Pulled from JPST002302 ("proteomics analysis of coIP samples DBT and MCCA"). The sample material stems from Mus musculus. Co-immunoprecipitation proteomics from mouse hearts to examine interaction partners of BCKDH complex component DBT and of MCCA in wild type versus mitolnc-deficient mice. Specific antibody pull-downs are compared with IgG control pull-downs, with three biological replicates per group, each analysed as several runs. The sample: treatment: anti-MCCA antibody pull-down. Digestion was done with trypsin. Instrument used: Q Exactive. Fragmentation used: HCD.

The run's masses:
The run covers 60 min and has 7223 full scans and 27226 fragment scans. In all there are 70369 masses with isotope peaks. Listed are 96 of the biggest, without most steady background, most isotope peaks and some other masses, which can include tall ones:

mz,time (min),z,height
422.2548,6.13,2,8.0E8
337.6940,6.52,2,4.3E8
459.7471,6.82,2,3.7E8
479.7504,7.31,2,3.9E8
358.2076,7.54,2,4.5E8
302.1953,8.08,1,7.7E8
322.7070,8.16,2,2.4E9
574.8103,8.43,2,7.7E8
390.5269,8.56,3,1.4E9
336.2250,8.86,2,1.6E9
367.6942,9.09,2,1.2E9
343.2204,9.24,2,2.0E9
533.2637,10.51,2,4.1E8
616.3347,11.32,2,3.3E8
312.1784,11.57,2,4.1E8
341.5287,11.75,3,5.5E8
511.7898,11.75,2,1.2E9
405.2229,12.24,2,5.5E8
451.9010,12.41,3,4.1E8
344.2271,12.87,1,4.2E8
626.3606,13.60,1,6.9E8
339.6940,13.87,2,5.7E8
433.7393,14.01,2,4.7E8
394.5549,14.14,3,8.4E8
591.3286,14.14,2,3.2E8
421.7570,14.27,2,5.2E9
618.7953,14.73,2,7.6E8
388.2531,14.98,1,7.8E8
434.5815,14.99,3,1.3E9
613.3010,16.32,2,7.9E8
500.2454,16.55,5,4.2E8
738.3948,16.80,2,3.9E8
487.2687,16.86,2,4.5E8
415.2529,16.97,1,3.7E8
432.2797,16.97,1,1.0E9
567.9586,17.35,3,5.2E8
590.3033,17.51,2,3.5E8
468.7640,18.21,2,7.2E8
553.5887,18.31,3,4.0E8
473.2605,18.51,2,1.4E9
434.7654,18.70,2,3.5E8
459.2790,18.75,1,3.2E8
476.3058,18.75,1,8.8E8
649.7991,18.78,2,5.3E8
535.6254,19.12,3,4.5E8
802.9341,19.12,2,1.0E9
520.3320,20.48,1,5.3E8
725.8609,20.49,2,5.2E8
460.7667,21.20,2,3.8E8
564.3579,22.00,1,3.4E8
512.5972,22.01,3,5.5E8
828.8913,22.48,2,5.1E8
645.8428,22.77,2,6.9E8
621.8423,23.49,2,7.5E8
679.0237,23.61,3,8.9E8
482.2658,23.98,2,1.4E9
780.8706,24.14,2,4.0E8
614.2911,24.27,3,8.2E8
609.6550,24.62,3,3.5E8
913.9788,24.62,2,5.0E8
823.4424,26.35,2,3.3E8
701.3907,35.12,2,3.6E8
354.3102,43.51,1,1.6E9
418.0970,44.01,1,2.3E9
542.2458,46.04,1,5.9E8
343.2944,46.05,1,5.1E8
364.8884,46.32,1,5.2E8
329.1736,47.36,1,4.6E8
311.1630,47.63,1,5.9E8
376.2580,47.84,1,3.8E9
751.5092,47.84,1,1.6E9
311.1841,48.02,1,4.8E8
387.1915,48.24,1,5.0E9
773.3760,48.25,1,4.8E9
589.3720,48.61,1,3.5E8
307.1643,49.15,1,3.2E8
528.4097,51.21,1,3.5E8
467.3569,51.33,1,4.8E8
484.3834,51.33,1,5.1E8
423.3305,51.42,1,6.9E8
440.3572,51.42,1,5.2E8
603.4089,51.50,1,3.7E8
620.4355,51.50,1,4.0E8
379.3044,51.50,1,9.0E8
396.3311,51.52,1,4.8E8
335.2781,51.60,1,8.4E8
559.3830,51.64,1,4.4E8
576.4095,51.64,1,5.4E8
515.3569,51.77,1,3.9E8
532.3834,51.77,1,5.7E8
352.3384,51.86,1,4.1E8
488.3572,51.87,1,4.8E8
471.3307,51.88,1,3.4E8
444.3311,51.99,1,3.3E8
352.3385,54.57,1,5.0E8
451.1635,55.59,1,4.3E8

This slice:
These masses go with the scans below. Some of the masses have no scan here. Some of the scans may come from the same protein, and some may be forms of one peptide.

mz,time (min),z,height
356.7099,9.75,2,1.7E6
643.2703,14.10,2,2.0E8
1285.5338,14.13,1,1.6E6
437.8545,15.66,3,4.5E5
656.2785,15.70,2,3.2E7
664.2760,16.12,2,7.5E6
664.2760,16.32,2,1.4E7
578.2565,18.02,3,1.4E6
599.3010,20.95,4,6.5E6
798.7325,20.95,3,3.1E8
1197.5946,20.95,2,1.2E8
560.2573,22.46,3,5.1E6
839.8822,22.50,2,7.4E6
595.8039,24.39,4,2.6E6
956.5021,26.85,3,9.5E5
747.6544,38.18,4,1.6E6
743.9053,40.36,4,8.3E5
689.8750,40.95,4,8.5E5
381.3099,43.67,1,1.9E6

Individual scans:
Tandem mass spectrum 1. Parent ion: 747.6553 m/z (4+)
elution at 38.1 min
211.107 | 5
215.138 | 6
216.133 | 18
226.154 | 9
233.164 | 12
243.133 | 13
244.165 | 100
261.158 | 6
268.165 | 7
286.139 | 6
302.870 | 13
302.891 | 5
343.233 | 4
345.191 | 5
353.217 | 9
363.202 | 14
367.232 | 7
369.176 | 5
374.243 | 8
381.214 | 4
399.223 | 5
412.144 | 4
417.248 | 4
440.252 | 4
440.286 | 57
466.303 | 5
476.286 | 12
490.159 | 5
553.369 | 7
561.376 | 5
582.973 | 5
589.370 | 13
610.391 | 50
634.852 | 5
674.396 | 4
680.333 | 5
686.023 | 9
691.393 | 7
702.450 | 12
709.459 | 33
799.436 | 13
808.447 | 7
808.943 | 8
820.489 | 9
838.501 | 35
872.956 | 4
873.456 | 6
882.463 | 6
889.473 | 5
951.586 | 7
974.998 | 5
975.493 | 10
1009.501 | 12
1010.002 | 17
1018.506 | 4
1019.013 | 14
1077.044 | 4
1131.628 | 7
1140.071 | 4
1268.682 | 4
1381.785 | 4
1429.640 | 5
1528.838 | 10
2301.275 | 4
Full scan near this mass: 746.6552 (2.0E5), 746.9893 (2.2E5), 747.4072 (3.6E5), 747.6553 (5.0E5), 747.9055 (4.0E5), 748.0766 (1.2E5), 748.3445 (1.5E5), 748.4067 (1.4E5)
Best match: SKFILLDNTVHLFSM[Oxidation]EGSIEVGIPVPK selected as M+1 [very high, 99%]
Protein: Methylcrotonoyl-CoA carboxylase subunit alpha, mitochondrial (Mccc1, Q99MR8)
Assignments:
ion	m/z
int. IE-CO	215.138
b2	216.133
y2-H2O	226.154
int. FI-CO	233.164
int. IE	243.133
y2	244.165
int. FI	261.158
int. GIP	268.165
int. EVG	286.139
y3	343.233
b3-H2O	345.191
b3	363.202
int. VGIP	367.232
int. FIL	374.243
int. IEVG	399.223
y4	440.286
b4	476.286
y5	553.369
a5	561.376
b5	589.370
y6	610.391
b11²⁺	634.852
y19³⁺	686.023
b12²⁺	691.393
b6	702.450
y7	709.459
b14-H2O²⁺	799.436
b14²⁺	808.447
b14²⁺ isotope	808.943
y8-H2O	820.489
y8	838.501
b15-H2O²⁺	872.956
b15-NH3²⁺	873.456
y9	951.586
b17²⁺	974.998
b17²⁺ isotope	975.493
b18-H2O²⁺	1009.501
b18-NH3²⁺	1010.002
b18²⁺	1018.506
b18²⁺ isotope	1019.013
y20-NH3²⁺	1077.044
b10	1131.628
b12	1381.785
b13	1528.838

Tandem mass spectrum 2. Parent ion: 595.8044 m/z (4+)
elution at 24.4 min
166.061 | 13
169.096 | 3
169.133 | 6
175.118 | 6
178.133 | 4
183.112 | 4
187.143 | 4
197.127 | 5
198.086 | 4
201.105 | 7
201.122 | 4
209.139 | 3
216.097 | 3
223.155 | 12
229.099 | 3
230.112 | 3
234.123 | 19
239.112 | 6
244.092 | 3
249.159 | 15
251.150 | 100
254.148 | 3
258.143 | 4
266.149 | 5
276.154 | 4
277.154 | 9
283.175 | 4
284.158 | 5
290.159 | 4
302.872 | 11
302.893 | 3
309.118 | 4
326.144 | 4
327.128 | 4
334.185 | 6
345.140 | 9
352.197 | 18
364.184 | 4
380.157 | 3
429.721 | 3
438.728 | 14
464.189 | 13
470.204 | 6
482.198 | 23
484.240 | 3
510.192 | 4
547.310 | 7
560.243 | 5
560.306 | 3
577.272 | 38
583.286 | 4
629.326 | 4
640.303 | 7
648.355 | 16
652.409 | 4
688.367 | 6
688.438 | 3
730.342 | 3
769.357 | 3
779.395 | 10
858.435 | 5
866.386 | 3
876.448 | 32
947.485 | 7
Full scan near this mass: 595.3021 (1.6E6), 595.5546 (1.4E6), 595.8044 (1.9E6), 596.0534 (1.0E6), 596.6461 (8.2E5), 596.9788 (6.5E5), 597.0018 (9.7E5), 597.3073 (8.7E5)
Best match: YLSPVSAEGAQGGTIAPMTGTIEK selected as M+2 [high, 90%]
Protein: Methylcrotonoyl-CoA carboxylase subunit alpha, mitochondrial (Mccc1, Q99MR8)
Assignments:
ion	m/z
int. GGT-H2O	198.086
int. GGT	216.097
a2	249.159
y2-H2O	258.143
int. SPV-H2O	266.149
y2	276.154
b2	277.154
int. SPV	284.158
int. SAEG	345.140
b3	364.184
y8-H2O²⁺	429.721
y8²⁺	438.728
int. PVSAE	484.240
y5	547.310
b5	560.306
b6-H2O	629.326
y6	648.355
y7	779.395
y8-H2O	858.435
y8	876.448
y9	947.485

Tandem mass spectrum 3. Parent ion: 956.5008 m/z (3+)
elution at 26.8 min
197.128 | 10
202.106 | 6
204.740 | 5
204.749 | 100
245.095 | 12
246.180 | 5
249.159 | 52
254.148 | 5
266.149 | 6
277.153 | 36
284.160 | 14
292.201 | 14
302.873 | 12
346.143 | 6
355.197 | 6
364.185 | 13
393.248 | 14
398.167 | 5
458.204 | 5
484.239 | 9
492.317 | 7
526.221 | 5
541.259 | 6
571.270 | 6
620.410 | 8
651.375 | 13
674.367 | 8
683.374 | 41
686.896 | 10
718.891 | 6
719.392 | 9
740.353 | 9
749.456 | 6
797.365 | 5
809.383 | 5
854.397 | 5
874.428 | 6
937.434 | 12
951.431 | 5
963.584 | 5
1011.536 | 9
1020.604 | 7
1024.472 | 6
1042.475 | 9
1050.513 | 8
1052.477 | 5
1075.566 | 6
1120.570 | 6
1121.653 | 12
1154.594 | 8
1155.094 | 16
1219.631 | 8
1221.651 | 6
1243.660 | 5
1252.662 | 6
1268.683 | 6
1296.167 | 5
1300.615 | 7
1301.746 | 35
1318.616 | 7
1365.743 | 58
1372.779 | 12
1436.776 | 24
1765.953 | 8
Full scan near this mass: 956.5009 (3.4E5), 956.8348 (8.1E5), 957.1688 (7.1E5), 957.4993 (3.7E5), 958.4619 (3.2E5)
Best match: YLSPVSAEGAQGGTIAPM[Oxidation]TGTIEKVFVK [very high, 99%]
Protein: Methylcrotonoyl-CoA carboxylase subunit alpha, mitochondrial (Mccc1, Q99MR8)
Assignments:
ion	m/z
y3²⁺	197.128
int. PM[Oxidation]	245.095
y2	246.180
a2	249.159
int. SPV-H2O	266.149
b2	277.153
int. SPV	284.160
int. PM[Oxidation]T	346.143
int. PVSA	355.197
b3	364.185
y3	393.248
int. PVSAE	484.239
y4	492.317
int. PVSAEG	541.259
y5	620.410
y12-CH4SO²⁺	651.375
y12-H2O²⁺	674.367
y12²⁺	683.374
y13-CH4SO²⁺	686.896
y13²⁺	718.891
y13²⁺ isotope	719.392
y6	749.456
y8	963.584
y9	1020.604
y21²⁺	1075.566
y10	1121.653
y23²⁺	1154.594
y23²⁺ isotope	1155.094
y25²⁺	1252.662
y11	1268.683
y26²⁺	1296.167
b14-H2O	1300.615
y12-CH4SO	1301.746
b14	1318.616
y12	1365.743
y13-CH4SO	1372.779
y13	1436.776

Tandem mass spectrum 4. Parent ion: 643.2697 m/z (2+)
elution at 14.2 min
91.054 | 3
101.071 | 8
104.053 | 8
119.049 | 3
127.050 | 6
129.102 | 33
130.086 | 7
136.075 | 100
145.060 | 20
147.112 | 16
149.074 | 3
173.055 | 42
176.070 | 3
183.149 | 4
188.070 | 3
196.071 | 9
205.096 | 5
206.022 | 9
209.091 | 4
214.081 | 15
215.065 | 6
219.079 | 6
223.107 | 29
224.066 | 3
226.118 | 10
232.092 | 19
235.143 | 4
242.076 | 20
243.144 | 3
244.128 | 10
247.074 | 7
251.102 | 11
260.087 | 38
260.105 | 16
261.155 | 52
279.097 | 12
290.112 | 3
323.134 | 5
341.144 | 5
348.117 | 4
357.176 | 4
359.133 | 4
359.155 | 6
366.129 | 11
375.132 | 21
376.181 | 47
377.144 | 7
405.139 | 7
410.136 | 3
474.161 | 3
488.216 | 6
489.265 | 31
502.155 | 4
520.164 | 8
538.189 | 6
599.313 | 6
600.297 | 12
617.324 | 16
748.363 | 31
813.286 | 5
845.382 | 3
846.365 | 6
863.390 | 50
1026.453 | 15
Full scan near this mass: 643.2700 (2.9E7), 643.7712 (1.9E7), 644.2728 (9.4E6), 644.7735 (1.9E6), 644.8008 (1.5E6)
Best match: DGSYDMQIDNK [very high, 99%]
Protein: Methylcrotonoyl-CoA carboxylase subunit alpha, mitochondrial (Mccc1, Q99MR8)
Assignments:
ion	m/z
Q immonium	101.071
M immonium	104.053
y1-H2O	129.102
y1-NH3	130.086
Y immonium	136.075
a2	145.060
y1	147.112
b2	173.055
int. DM-CO	219.079
int. SY-CO	223.107
a3	232.092
b3-H2O	242.076
y2-H2O	243.144
y2-NH3	244.128
int. DM	247.074
int. SY	251.102
b3	260.087
int. MQ	260.105
y2	261.155
int. YD	279.097
int. SYD-H2O	348.117
int. QID	357.176
y3-NH3	359.155
int. SYD	366.129
int. DMQ	375.132
y3	376.181
b4-H2O	405.139
int. YDM	410.136
int. DMQI	488.216
y4	489.265
b5-H2O	520.164
y5-H2O	599.313
y5-NH3	600.297
y5	617.324
y6	748.363
y7-H2O	845.382
y7-NH3	846.365
y7	863.390
y8	1026.453

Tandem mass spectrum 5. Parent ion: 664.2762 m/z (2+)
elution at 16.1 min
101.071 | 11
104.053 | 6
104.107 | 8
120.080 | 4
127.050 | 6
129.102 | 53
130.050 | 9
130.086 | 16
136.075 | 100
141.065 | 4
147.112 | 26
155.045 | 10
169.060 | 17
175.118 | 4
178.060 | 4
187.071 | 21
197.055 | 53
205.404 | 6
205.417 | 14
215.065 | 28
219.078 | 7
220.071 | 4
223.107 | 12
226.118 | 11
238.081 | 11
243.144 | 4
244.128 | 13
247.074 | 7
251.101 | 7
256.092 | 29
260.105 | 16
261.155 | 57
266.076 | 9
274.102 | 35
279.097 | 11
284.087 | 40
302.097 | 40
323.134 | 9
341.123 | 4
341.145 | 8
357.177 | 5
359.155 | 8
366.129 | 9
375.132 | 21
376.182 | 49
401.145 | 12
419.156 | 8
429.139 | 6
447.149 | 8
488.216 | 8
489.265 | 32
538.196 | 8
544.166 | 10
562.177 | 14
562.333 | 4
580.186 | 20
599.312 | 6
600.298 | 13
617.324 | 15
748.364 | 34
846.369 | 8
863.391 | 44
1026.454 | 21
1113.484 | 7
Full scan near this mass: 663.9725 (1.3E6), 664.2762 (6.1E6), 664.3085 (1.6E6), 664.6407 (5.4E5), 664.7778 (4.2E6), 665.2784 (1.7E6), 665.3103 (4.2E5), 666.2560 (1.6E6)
Against scan 4, this peptide measures about 42.01 Da heavier. The peaks in common include that scan's y1, y2, y3, y4, y5, y6, y7 and y8. Moved by the same mass: that scan's b2 to 215.065, b3 to 302.097.
Best match: [Acetyl]-DGSYDMQIDNK [high, 90%]
Protein: Methylcrotonoyl-CoA carboxylase subunit alpha, mitochondrial (Mccc1, Q99MR8)
Assignments:
ion	m/z
Q immonium	101.071
M immonium	104.053
y1-H2O	129.102
a1	130.050
y1-NH3	130.086
Y immonium	136.075
y1	147.112
a2	187.071
b2-H2O	197.055
b2	215.065
int. DM-CO	219.078
int. SY-CO	223.107
y2-H2O	243.144
y2-NH3	244.128
int. DM	247.074
int. SY	251.101
int. MQ	260.105
y2	261.155
a3	274.102
int. YD	279.097
b3-H2O	284.087
b3	302.097
int. QID	357.177
y3-NH3	359.155
int. SYD	366.129
int. DMQ	375.132
y3	376.182
b4-H2O	447.149
int. DMQI	488.216
y4	489.265
int. YDMQ	538.196
b5-H2O	562.177
b5	580.186
y5-H2O	599.312
y5-NH3	600.298
y5	617.324
y6	748.364
y7-NH3	846.369
y7	863.391
y8	1026.454
y9	1113.484

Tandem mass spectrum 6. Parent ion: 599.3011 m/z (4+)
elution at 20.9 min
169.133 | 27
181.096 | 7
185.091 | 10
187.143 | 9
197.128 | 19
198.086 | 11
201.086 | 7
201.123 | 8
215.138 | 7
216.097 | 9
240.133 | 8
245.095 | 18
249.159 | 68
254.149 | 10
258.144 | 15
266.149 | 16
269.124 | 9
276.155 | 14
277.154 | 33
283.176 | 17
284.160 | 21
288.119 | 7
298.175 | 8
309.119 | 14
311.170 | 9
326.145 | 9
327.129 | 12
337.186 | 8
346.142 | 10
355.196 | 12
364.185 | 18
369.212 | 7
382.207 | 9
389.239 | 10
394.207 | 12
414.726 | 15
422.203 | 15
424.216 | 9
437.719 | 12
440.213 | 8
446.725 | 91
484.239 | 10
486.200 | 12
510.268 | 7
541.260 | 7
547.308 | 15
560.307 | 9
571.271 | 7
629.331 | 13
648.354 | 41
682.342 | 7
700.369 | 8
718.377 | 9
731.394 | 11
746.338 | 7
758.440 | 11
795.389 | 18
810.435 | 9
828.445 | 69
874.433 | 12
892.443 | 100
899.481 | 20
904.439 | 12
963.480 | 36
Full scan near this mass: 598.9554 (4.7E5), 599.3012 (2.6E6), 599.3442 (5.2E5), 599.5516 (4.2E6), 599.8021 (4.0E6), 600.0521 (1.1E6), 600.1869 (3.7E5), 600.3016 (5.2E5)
Against scan 3, the neutral mass is about 473.31 Da lighter. The peaks in common include that scan's b2 and b3. Moved by the same mass: scan 3's y6 to 276.155 (y2 here), y9 to 547.308 (y5 here), y10 to 648.354 (y6 here), y11 to 795.389 (y7 here), y12 to 892.443 (y8 here).
Best match: YLSPVSAEGAQGGTIAPM[Oxidation]TGTIEK [very high, 99%]
Protein: Methylcrotonoyl-CoA carboxylase subunit alpha, mitochondrial (Mccc1, Q99MR8)
Assignments:
ion	m/z
int. PV-CO	169.133
int. SP	185.091
int. TI-CO	187.143
int. PV	197.128
int. GGT-H2O	198.086
int. AE	201.086
int. LS	201.123
int. TI	215.138
int. GGT	216.097
int. PM[Oxidation]	245.095
a2	249.159
y2-H2O	258.144
int. SPV-H2O	266.149
y2	276.155
b2	277.154
int. SPV	284.160
int. SAE	288.119
int. LSP	298.175
int. PM[Oxidation]T	346.142
int. PVSA	355.196
b3	364.185
y3	389.239
y8-CH4SO²⁺	414.726
y8-H2O²⁺	437.719
y8²⁺	446.725
int. PVSAE	484.239
int. PVSAEG	541.260
y5	547.308
b5	560.307
b6-H2O	629.331
y6	648.354
b7-H2O	700.369
b7	718.377
y7-CH4SO	731.394
y7	795.389
y8-CH4SO	828.445
y18²⁺	874.433
y8	892.443
y9-CH4SO	899.481
b9	904.439
y9	963.480

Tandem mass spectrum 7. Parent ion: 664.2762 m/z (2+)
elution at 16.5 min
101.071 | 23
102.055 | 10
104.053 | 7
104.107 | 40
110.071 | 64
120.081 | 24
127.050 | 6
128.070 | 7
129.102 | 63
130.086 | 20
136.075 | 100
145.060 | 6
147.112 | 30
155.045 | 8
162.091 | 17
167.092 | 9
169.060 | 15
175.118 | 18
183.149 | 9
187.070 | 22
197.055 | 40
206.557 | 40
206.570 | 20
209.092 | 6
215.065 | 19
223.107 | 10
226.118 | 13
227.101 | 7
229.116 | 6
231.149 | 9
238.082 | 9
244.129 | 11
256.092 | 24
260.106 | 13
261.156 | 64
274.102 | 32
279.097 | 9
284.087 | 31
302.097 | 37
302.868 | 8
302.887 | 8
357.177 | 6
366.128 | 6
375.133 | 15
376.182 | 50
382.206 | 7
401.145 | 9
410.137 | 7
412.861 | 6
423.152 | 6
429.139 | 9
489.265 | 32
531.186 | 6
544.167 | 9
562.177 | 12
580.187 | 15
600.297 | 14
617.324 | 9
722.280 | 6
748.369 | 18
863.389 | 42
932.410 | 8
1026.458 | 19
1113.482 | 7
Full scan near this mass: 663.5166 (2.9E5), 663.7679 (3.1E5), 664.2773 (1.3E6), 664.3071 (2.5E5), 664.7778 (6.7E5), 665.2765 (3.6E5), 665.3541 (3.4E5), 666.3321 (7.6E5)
Same precursor as scan 5 and at about the same time. The peaks in common include that scan's y2, y3, y4, y5, y6, y7, y8 and y9.
Best match: [Acetyl]-DGSYDMQIDNK [high, 85%]
Protein: Methylcrotonoyl-CoA carboxylase subunit alpha, mitochondrial (Mccc1, Q99MR8)
Assignments:
ion	m/z
Q immonium	101.071
M immonium	104.053
int. GS-H2O	127.050
y1-H2O	129.102
y1-NH3	130.086
Y immonium	136.075
int. GS	145.060
y1	147.112
a2	187.070
b2-H2O	197.055
b2	215.065
int. ID	229.116
y2-NH3	244.129
int. MQ	260.106
y2	261.156
a3	274.102
int. YD	279.097
b3-H2O	284.087
b3	302.097
int. QID	357.177
int. SYD	366.128
int. DMQ	375.133
y3	376.182
int. YDM	410.137
int. GSYD	423.152
y4	489.265
b5-H2O	562.177
b5	580.187
y5-NH3	600.297
y5	617.324
y6	748.369
y7	863.389
y8	1026.458
y9	1113.482

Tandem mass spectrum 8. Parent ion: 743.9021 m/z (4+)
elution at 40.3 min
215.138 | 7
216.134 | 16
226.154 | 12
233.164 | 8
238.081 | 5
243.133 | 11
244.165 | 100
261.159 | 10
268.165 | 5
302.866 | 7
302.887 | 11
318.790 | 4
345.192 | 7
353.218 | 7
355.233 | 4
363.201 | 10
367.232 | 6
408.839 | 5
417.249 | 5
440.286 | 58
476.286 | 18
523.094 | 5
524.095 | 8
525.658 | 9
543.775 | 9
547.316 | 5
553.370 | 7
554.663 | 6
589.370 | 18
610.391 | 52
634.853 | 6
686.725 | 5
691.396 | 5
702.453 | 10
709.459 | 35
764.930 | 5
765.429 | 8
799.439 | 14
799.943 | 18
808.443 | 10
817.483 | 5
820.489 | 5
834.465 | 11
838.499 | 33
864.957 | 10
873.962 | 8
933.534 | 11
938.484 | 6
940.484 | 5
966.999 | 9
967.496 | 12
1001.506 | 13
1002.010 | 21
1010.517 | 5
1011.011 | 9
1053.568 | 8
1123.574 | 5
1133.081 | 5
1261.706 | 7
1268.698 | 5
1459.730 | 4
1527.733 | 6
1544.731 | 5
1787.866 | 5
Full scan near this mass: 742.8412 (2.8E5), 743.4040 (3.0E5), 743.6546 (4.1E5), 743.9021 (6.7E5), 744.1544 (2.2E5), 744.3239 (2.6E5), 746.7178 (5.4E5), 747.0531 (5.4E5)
Best match: SKFILLDNTVHLFSMEGSIEVGIPVPK selected as M+2 [very high, 99%]
Protein: Methylcrotonoyl-CoA carboxylase subunit alpha, mitochondrial (Mccc1, Q99MR8)
Assignments:
ion	m/z
int. IE-CO	215.138
b2	216.134
y2-H2O	226.154
int. FI-CO	233.164
int. IE	243.133
y2	244.165
int. FI	261.159
int. GIP	268.165
b3-H2O	345.192
y7²⁺	355.233
b3	363.201
int. VGIP	367.232
y4	440.286
b4	476.286
y5	553.370
b5	589.370
y6	610.391
b11²⁺	634.853
b12²⁺	691.396
b6	702.453
y7	709.459
b13²⁺	764.930
b13²⁺ isotope	765.429
b14-H2O²⁺	799.439
b14-H2O²⁺ isotope	799.943
b14²⁺	808.443
b7	817.483
y8-H2O	820.489
y8	838.499
b15-H2O²⁺	864.957
b15²⁺	873.962
b16²⁺	938.484
b17²⁺	966.999
b17²⁺ isotope	967.496
b18-H2O²⁺	1001.506
b18-H2O²⁺ isotope	1002.010
b18²⁺	1010.517
b18²⁺ isotope	1011.011
b11	1268.698

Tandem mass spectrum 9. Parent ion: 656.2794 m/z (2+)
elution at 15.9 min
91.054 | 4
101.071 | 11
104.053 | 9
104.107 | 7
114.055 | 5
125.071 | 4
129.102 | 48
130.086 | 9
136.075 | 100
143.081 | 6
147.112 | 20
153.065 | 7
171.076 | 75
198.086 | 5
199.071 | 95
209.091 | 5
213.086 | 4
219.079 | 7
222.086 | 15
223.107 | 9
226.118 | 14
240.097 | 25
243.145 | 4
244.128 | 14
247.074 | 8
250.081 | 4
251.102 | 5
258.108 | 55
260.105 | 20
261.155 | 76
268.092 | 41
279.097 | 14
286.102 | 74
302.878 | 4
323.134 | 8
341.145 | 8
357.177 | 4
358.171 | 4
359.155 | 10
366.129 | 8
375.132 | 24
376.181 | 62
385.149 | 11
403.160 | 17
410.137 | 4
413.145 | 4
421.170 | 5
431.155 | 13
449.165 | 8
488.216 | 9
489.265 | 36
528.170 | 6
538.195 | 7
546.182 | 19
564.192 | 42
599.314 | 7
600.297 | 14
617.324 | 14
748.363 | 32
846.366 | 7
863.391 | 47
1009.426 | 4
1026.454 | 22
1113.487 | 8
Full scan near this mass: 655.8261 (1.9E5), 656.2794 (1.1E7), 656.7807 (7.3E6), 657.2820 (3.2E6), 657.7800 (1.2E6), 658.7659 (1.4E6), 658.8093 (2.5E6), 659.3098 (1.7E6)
Relative to scan 4, this peptide measures about 26.02 Da heavier. Recurring here: scan 4's y1, y2, y3, y4, y5, y6, y7 and y8. Shifted by that mass: scan 4's b2 to 199.071, b3 to 286.102.
Best match: [Delta:H(2)C(2)]-DGSYDMQIDNK [high, 90%]
Protein: Methylcrotonoyl-CoA carboxylase subunit alpha, mitochondrial (Mccc1, Q99MR8)
Assignments:
ion	m/z
Q immonium	101.071
M immonium	104.053
a1	114.055
y1-H2O	129.102
y1-NH3	130.086
Y immonium	136.075
y1	147.112
a2	171.076
b2	199.071
int. DM-CO	219.079
int. SY-CO	223.107
y2-H2O	243.145
y2-NH3	244.128
int. DM	247.074
int. SY	251.102
a3	258.108
int. MQ	260.105
y2	261.155
b3-H2O	268.092
int. YD	279.097
b3	286.102
int. QID	357.177
y3-H2O	358.171
y3-NH3	359.155
int. SYD	366.129
int. DMQ	375.132
y3	376.181
int. YDM	410.137
a4	421.170
b4-H2O	431.155
b4	449.165
int. DMQI	488.216
y4	489.265
int. YDMQ	538.195
b5-H2O	546.182
b5	564.192
y5-H2O	599.314
y5-NH3	600.297
y5	617.324
y6	748.363
y7-NH3	846.366
y7	863.391
y8-NH3	1009.426
y8	1026.454
y9	1113.487

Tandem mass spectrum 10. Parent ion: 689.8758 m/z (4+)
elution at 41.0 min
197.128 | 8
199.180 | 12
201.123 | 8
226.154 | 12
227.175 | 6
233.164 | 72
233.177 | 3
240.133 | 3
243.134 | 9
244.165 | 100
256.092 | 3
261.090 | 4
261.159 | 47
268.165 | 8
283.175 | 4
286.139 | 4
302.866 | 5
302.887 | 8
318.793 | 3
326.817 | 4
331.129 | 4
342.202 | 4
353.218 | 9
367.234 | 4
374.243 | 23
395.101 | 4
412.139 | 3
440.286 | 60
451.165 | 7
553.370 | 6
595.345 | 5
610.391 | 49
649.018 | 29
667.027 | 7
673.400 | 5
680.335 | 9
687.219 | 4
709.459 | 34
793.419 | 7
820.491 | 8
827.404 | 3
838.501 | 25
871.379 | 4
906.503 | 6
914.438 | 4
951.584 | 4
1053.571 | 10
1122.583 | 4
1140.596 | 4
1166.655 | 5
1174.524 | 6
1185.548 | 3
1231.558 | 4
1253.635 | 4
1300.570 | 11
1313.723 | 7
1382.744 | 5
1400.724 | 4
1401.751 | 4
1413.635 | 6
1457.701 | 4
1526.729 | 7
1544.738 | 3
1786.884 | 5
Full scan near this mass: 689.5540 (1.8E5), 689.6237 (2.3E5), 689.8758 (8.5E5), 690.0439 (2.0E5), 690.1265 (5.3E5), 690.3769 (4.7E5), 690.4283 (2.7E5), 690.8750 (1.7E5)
Best match: FILLDNTVHLFSMEGSIEVGIPVPK selected as M+1 [very high, 99%]
Protein: Methylcrotonoyl-CoA carboxylase subunit alpha, mitochondrial (Mccc1, Q99MR8)
Assignments:
ion	m/z
int. PV	197.128
int. IL-CO	199.180
int. TV	201.123
y2-H2O	226.154
int. IL	227.175
a2	233.164
int. IE	243.134
y2	244.165
int. ME	261.090
b2	261.159
int. GIP	268.165
int. EVG	286.139
int. LLD	342.202
int. VGIP	367.234
b3	374.243
y4	440.286
y5	553.370
y6	610.391
y7	709.459
y8-H2O	820.491
y8	838.501
y9	951.584
b9	1053.571
b10	1166.655
b11	1313.723
b12-H2O	1382.744
b16-H2O	1786.884

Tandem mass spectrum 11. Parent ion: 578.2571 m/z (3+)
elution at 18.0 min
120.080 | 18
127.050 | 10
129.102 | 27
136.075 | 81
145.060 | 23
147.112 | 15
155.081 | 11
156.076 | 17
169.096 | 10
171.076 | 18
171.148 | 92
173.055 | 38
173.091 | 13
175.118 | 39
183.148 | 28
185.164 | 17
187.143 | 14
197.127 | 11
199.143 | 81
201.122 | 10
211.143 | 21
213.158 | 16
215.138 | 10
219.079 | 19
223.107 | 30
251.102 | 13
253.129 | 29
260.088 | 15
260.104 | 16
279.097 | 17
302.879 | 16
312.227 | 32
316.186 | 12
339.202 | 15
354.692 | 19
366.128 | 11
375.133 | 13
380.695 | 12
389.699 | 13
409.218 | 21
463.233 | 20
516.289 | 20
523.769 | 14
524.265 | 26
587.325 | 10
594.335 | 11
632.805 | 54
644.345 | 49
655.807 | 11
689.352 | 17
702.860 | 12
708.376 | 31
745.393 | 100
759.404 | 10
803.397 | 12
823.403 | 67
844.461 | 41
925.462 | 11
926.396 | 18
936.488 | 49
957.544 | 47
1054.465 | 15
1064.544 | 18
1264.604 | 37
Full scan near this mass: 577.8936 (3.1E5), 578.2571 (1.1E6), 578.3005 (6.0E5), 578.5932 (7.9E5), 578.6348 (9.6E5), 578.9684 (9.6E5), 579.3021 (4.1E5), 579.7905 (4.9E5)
Relative to scan 4, this peptide measures about 447.22 Da heavier. Recurring here: scan 4's b2 and b3. Moved by the same mass: scan 4's y1 to 594.335 (y4 here), y2 to 708.376 (y5 here), y3 to 823.403 (y6 here), y4 to 936.488 (y7 here), y5 to 1064.544 (y8 here).
Best match: DGSYDMQIDNK[Carbamidomethyl]SFR [high, 90%]
Protein: Methylcrotonoyl-CoA carboxylase subunit alpha, mitochondrial (Mccc1, Q99MR8)
Assignments:
ion	m/z
F immonium	120.080
Y immonium	136.075
a2	145.060
b2	173.055
y1	175.118
b3	260.088
y5²⁺	354.692
int. SYD	366.128
int. DMQ	375.133
y3	409.218
y8-H2O²⁺	523.769
y8-NH3²⁺	524.265
y4	594.335
y10²⁺	655.807
y5	708.376
y6	823.403
y7	936.488
y8	1064.544

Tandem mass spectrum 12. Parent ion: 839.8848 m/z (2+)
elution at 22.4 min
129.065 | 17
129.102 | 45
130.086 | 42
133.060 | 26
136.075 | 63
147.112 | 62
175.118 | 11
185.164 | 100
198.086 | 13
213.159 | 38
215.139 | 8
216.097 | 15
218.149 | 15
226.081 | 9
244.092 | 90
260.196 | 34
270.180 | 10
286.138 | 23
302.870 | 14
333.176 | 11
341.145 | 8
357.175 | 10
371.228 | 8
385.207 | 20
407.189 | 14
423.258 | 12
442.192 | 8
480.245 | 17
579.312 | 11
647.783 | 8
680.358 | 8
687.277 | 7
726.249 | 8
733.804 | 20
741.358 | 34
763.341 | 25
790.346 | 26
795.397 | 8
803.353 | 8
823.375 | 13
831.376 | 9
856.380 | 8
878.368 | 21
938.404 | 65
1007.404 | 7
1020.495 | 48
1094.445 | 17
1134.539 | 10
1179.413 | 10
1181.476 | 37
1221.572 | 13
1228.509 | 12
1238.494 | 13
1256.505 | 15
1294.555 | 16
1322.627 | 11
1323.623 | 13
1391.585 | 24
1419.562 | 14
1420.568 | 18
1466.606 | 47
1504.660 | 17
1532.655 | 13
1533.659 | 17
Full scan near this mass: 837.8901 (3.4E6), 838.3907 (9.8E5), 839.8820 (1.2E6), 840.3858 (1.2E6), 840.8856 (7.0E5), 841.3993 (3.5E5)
Best match: VLGDLSSEDGC[Carbamidomethyl]TYLK, carrying a sodium ion in place of a proton (+21.982 Da) at an undetermined site [high, 90%]
Protein: Methylcrotonoyl-CoA carboxylase subunit alpha, mitochondrial (Mccc1, Q99MR8)
Assignments:
ion	m/z
y1-H2O	129.102
y1-NH3	130.086
Y immonium	136.075
y1	147.112
a2	185.164
b2	213.159
y2	260.196
b3	270.180
int. LGD	286.138
b4	385.207
y3	423.258
y11²⁺	647.783
y13²⁺	733.804
y6	741.358
y14²⁺	790.346
b8	823.375
precursor-NH3²⁺	831.376
y7	856.380
b9	938.404
y8	1007.404
y9	1094.445
y10	1181.476
a12	1228.509
b12-H2O	1238.494
b12	1256.505
y11	1294.555
b13	1419.562
b13 isotope	1420.568
y13	1466.606
a14	1504.660
b14	1532.655
b14 isotope	1533.659

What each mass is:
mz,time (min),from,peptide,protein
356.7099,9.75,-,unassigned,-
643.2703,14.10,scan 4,DGSYDMQIDNK,Mccc1
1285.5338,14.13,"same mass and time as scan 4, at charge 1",DGSYDMQIDNK,Mccc1
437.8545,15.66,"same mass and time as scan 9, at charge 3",[Delta:H(2)C(2)]-DGSYDMQIDNK,Mccc1
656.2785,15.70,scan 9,[Delta:H(2)C(2)]-DGSYDMQIDNK,Mccc1
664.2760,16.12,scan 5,[Acetyl]-DGSYDMQIDNK,Mccc1
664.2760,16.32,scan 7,[Acetyl]-DGSYDMQIDNK,Mccc1
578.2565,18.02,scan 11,DGSYDMQIDNK[Carbamidomethyl]SFR,Mccc1
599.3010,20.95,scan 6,YLSPVSAEGAQGGTIAPM[Oxidation]TGTIEK,Mccc1
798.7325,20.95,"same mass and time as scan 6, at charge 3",YLSPVSAEGAQGGTIAPM[Oxidation]TGTIEK,Mccc1
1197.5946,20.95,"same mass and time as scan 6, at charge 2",YLSPVSAEGAQGGTIAPM[Oxidation]TGTIEK,Mccc1
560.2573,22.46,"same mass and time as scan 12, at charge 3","VLGDLSSEDGC[Carbamidomethyl]TYLK plus a sodium ion in place of a proton (+21.982 Da), site not determined",Mccc1
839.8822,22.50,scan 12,"VLGDLSSEDGC[Carbamidomethyl]TYLK, carrying a sodium ion in place of a proton (+21.982 Da) at an undetermined site",Mccc1
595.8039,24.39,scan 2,YLSPVSAEGAQGGTIAPMTGTIEK selected as M+2,Mccc1
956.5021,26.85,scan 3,YLSPVSAEGAQGGTIAPM[Oxidation]TGTIEKVFVK,Mccc1
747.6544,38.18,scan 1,SKFILLDNTVHLFSM[Oxidation]EGSIEVGIPVPK selected as M+1,Mccc1
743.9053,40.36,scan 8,SKFILLDNTVHLFSMEGSIEVGIPVPK selected as M+2,Mccc1
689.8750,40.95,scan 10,FILLDNTVHLFSMEGSIEVGIPVPK selected as M+1,Mccc1
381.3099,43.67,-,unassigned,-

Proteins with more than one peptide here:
- Scans 1, 2, 3, 4, 5, 6, 7, 8, 9, 10, 11 and 12: 7 peptides of Methylcrotonoyl-CoA carboxylase subunit alpha, mitochondrial (Mccc1, Q99MR8). These scans cover residues 567-595 and 605-659 of its 717 residues.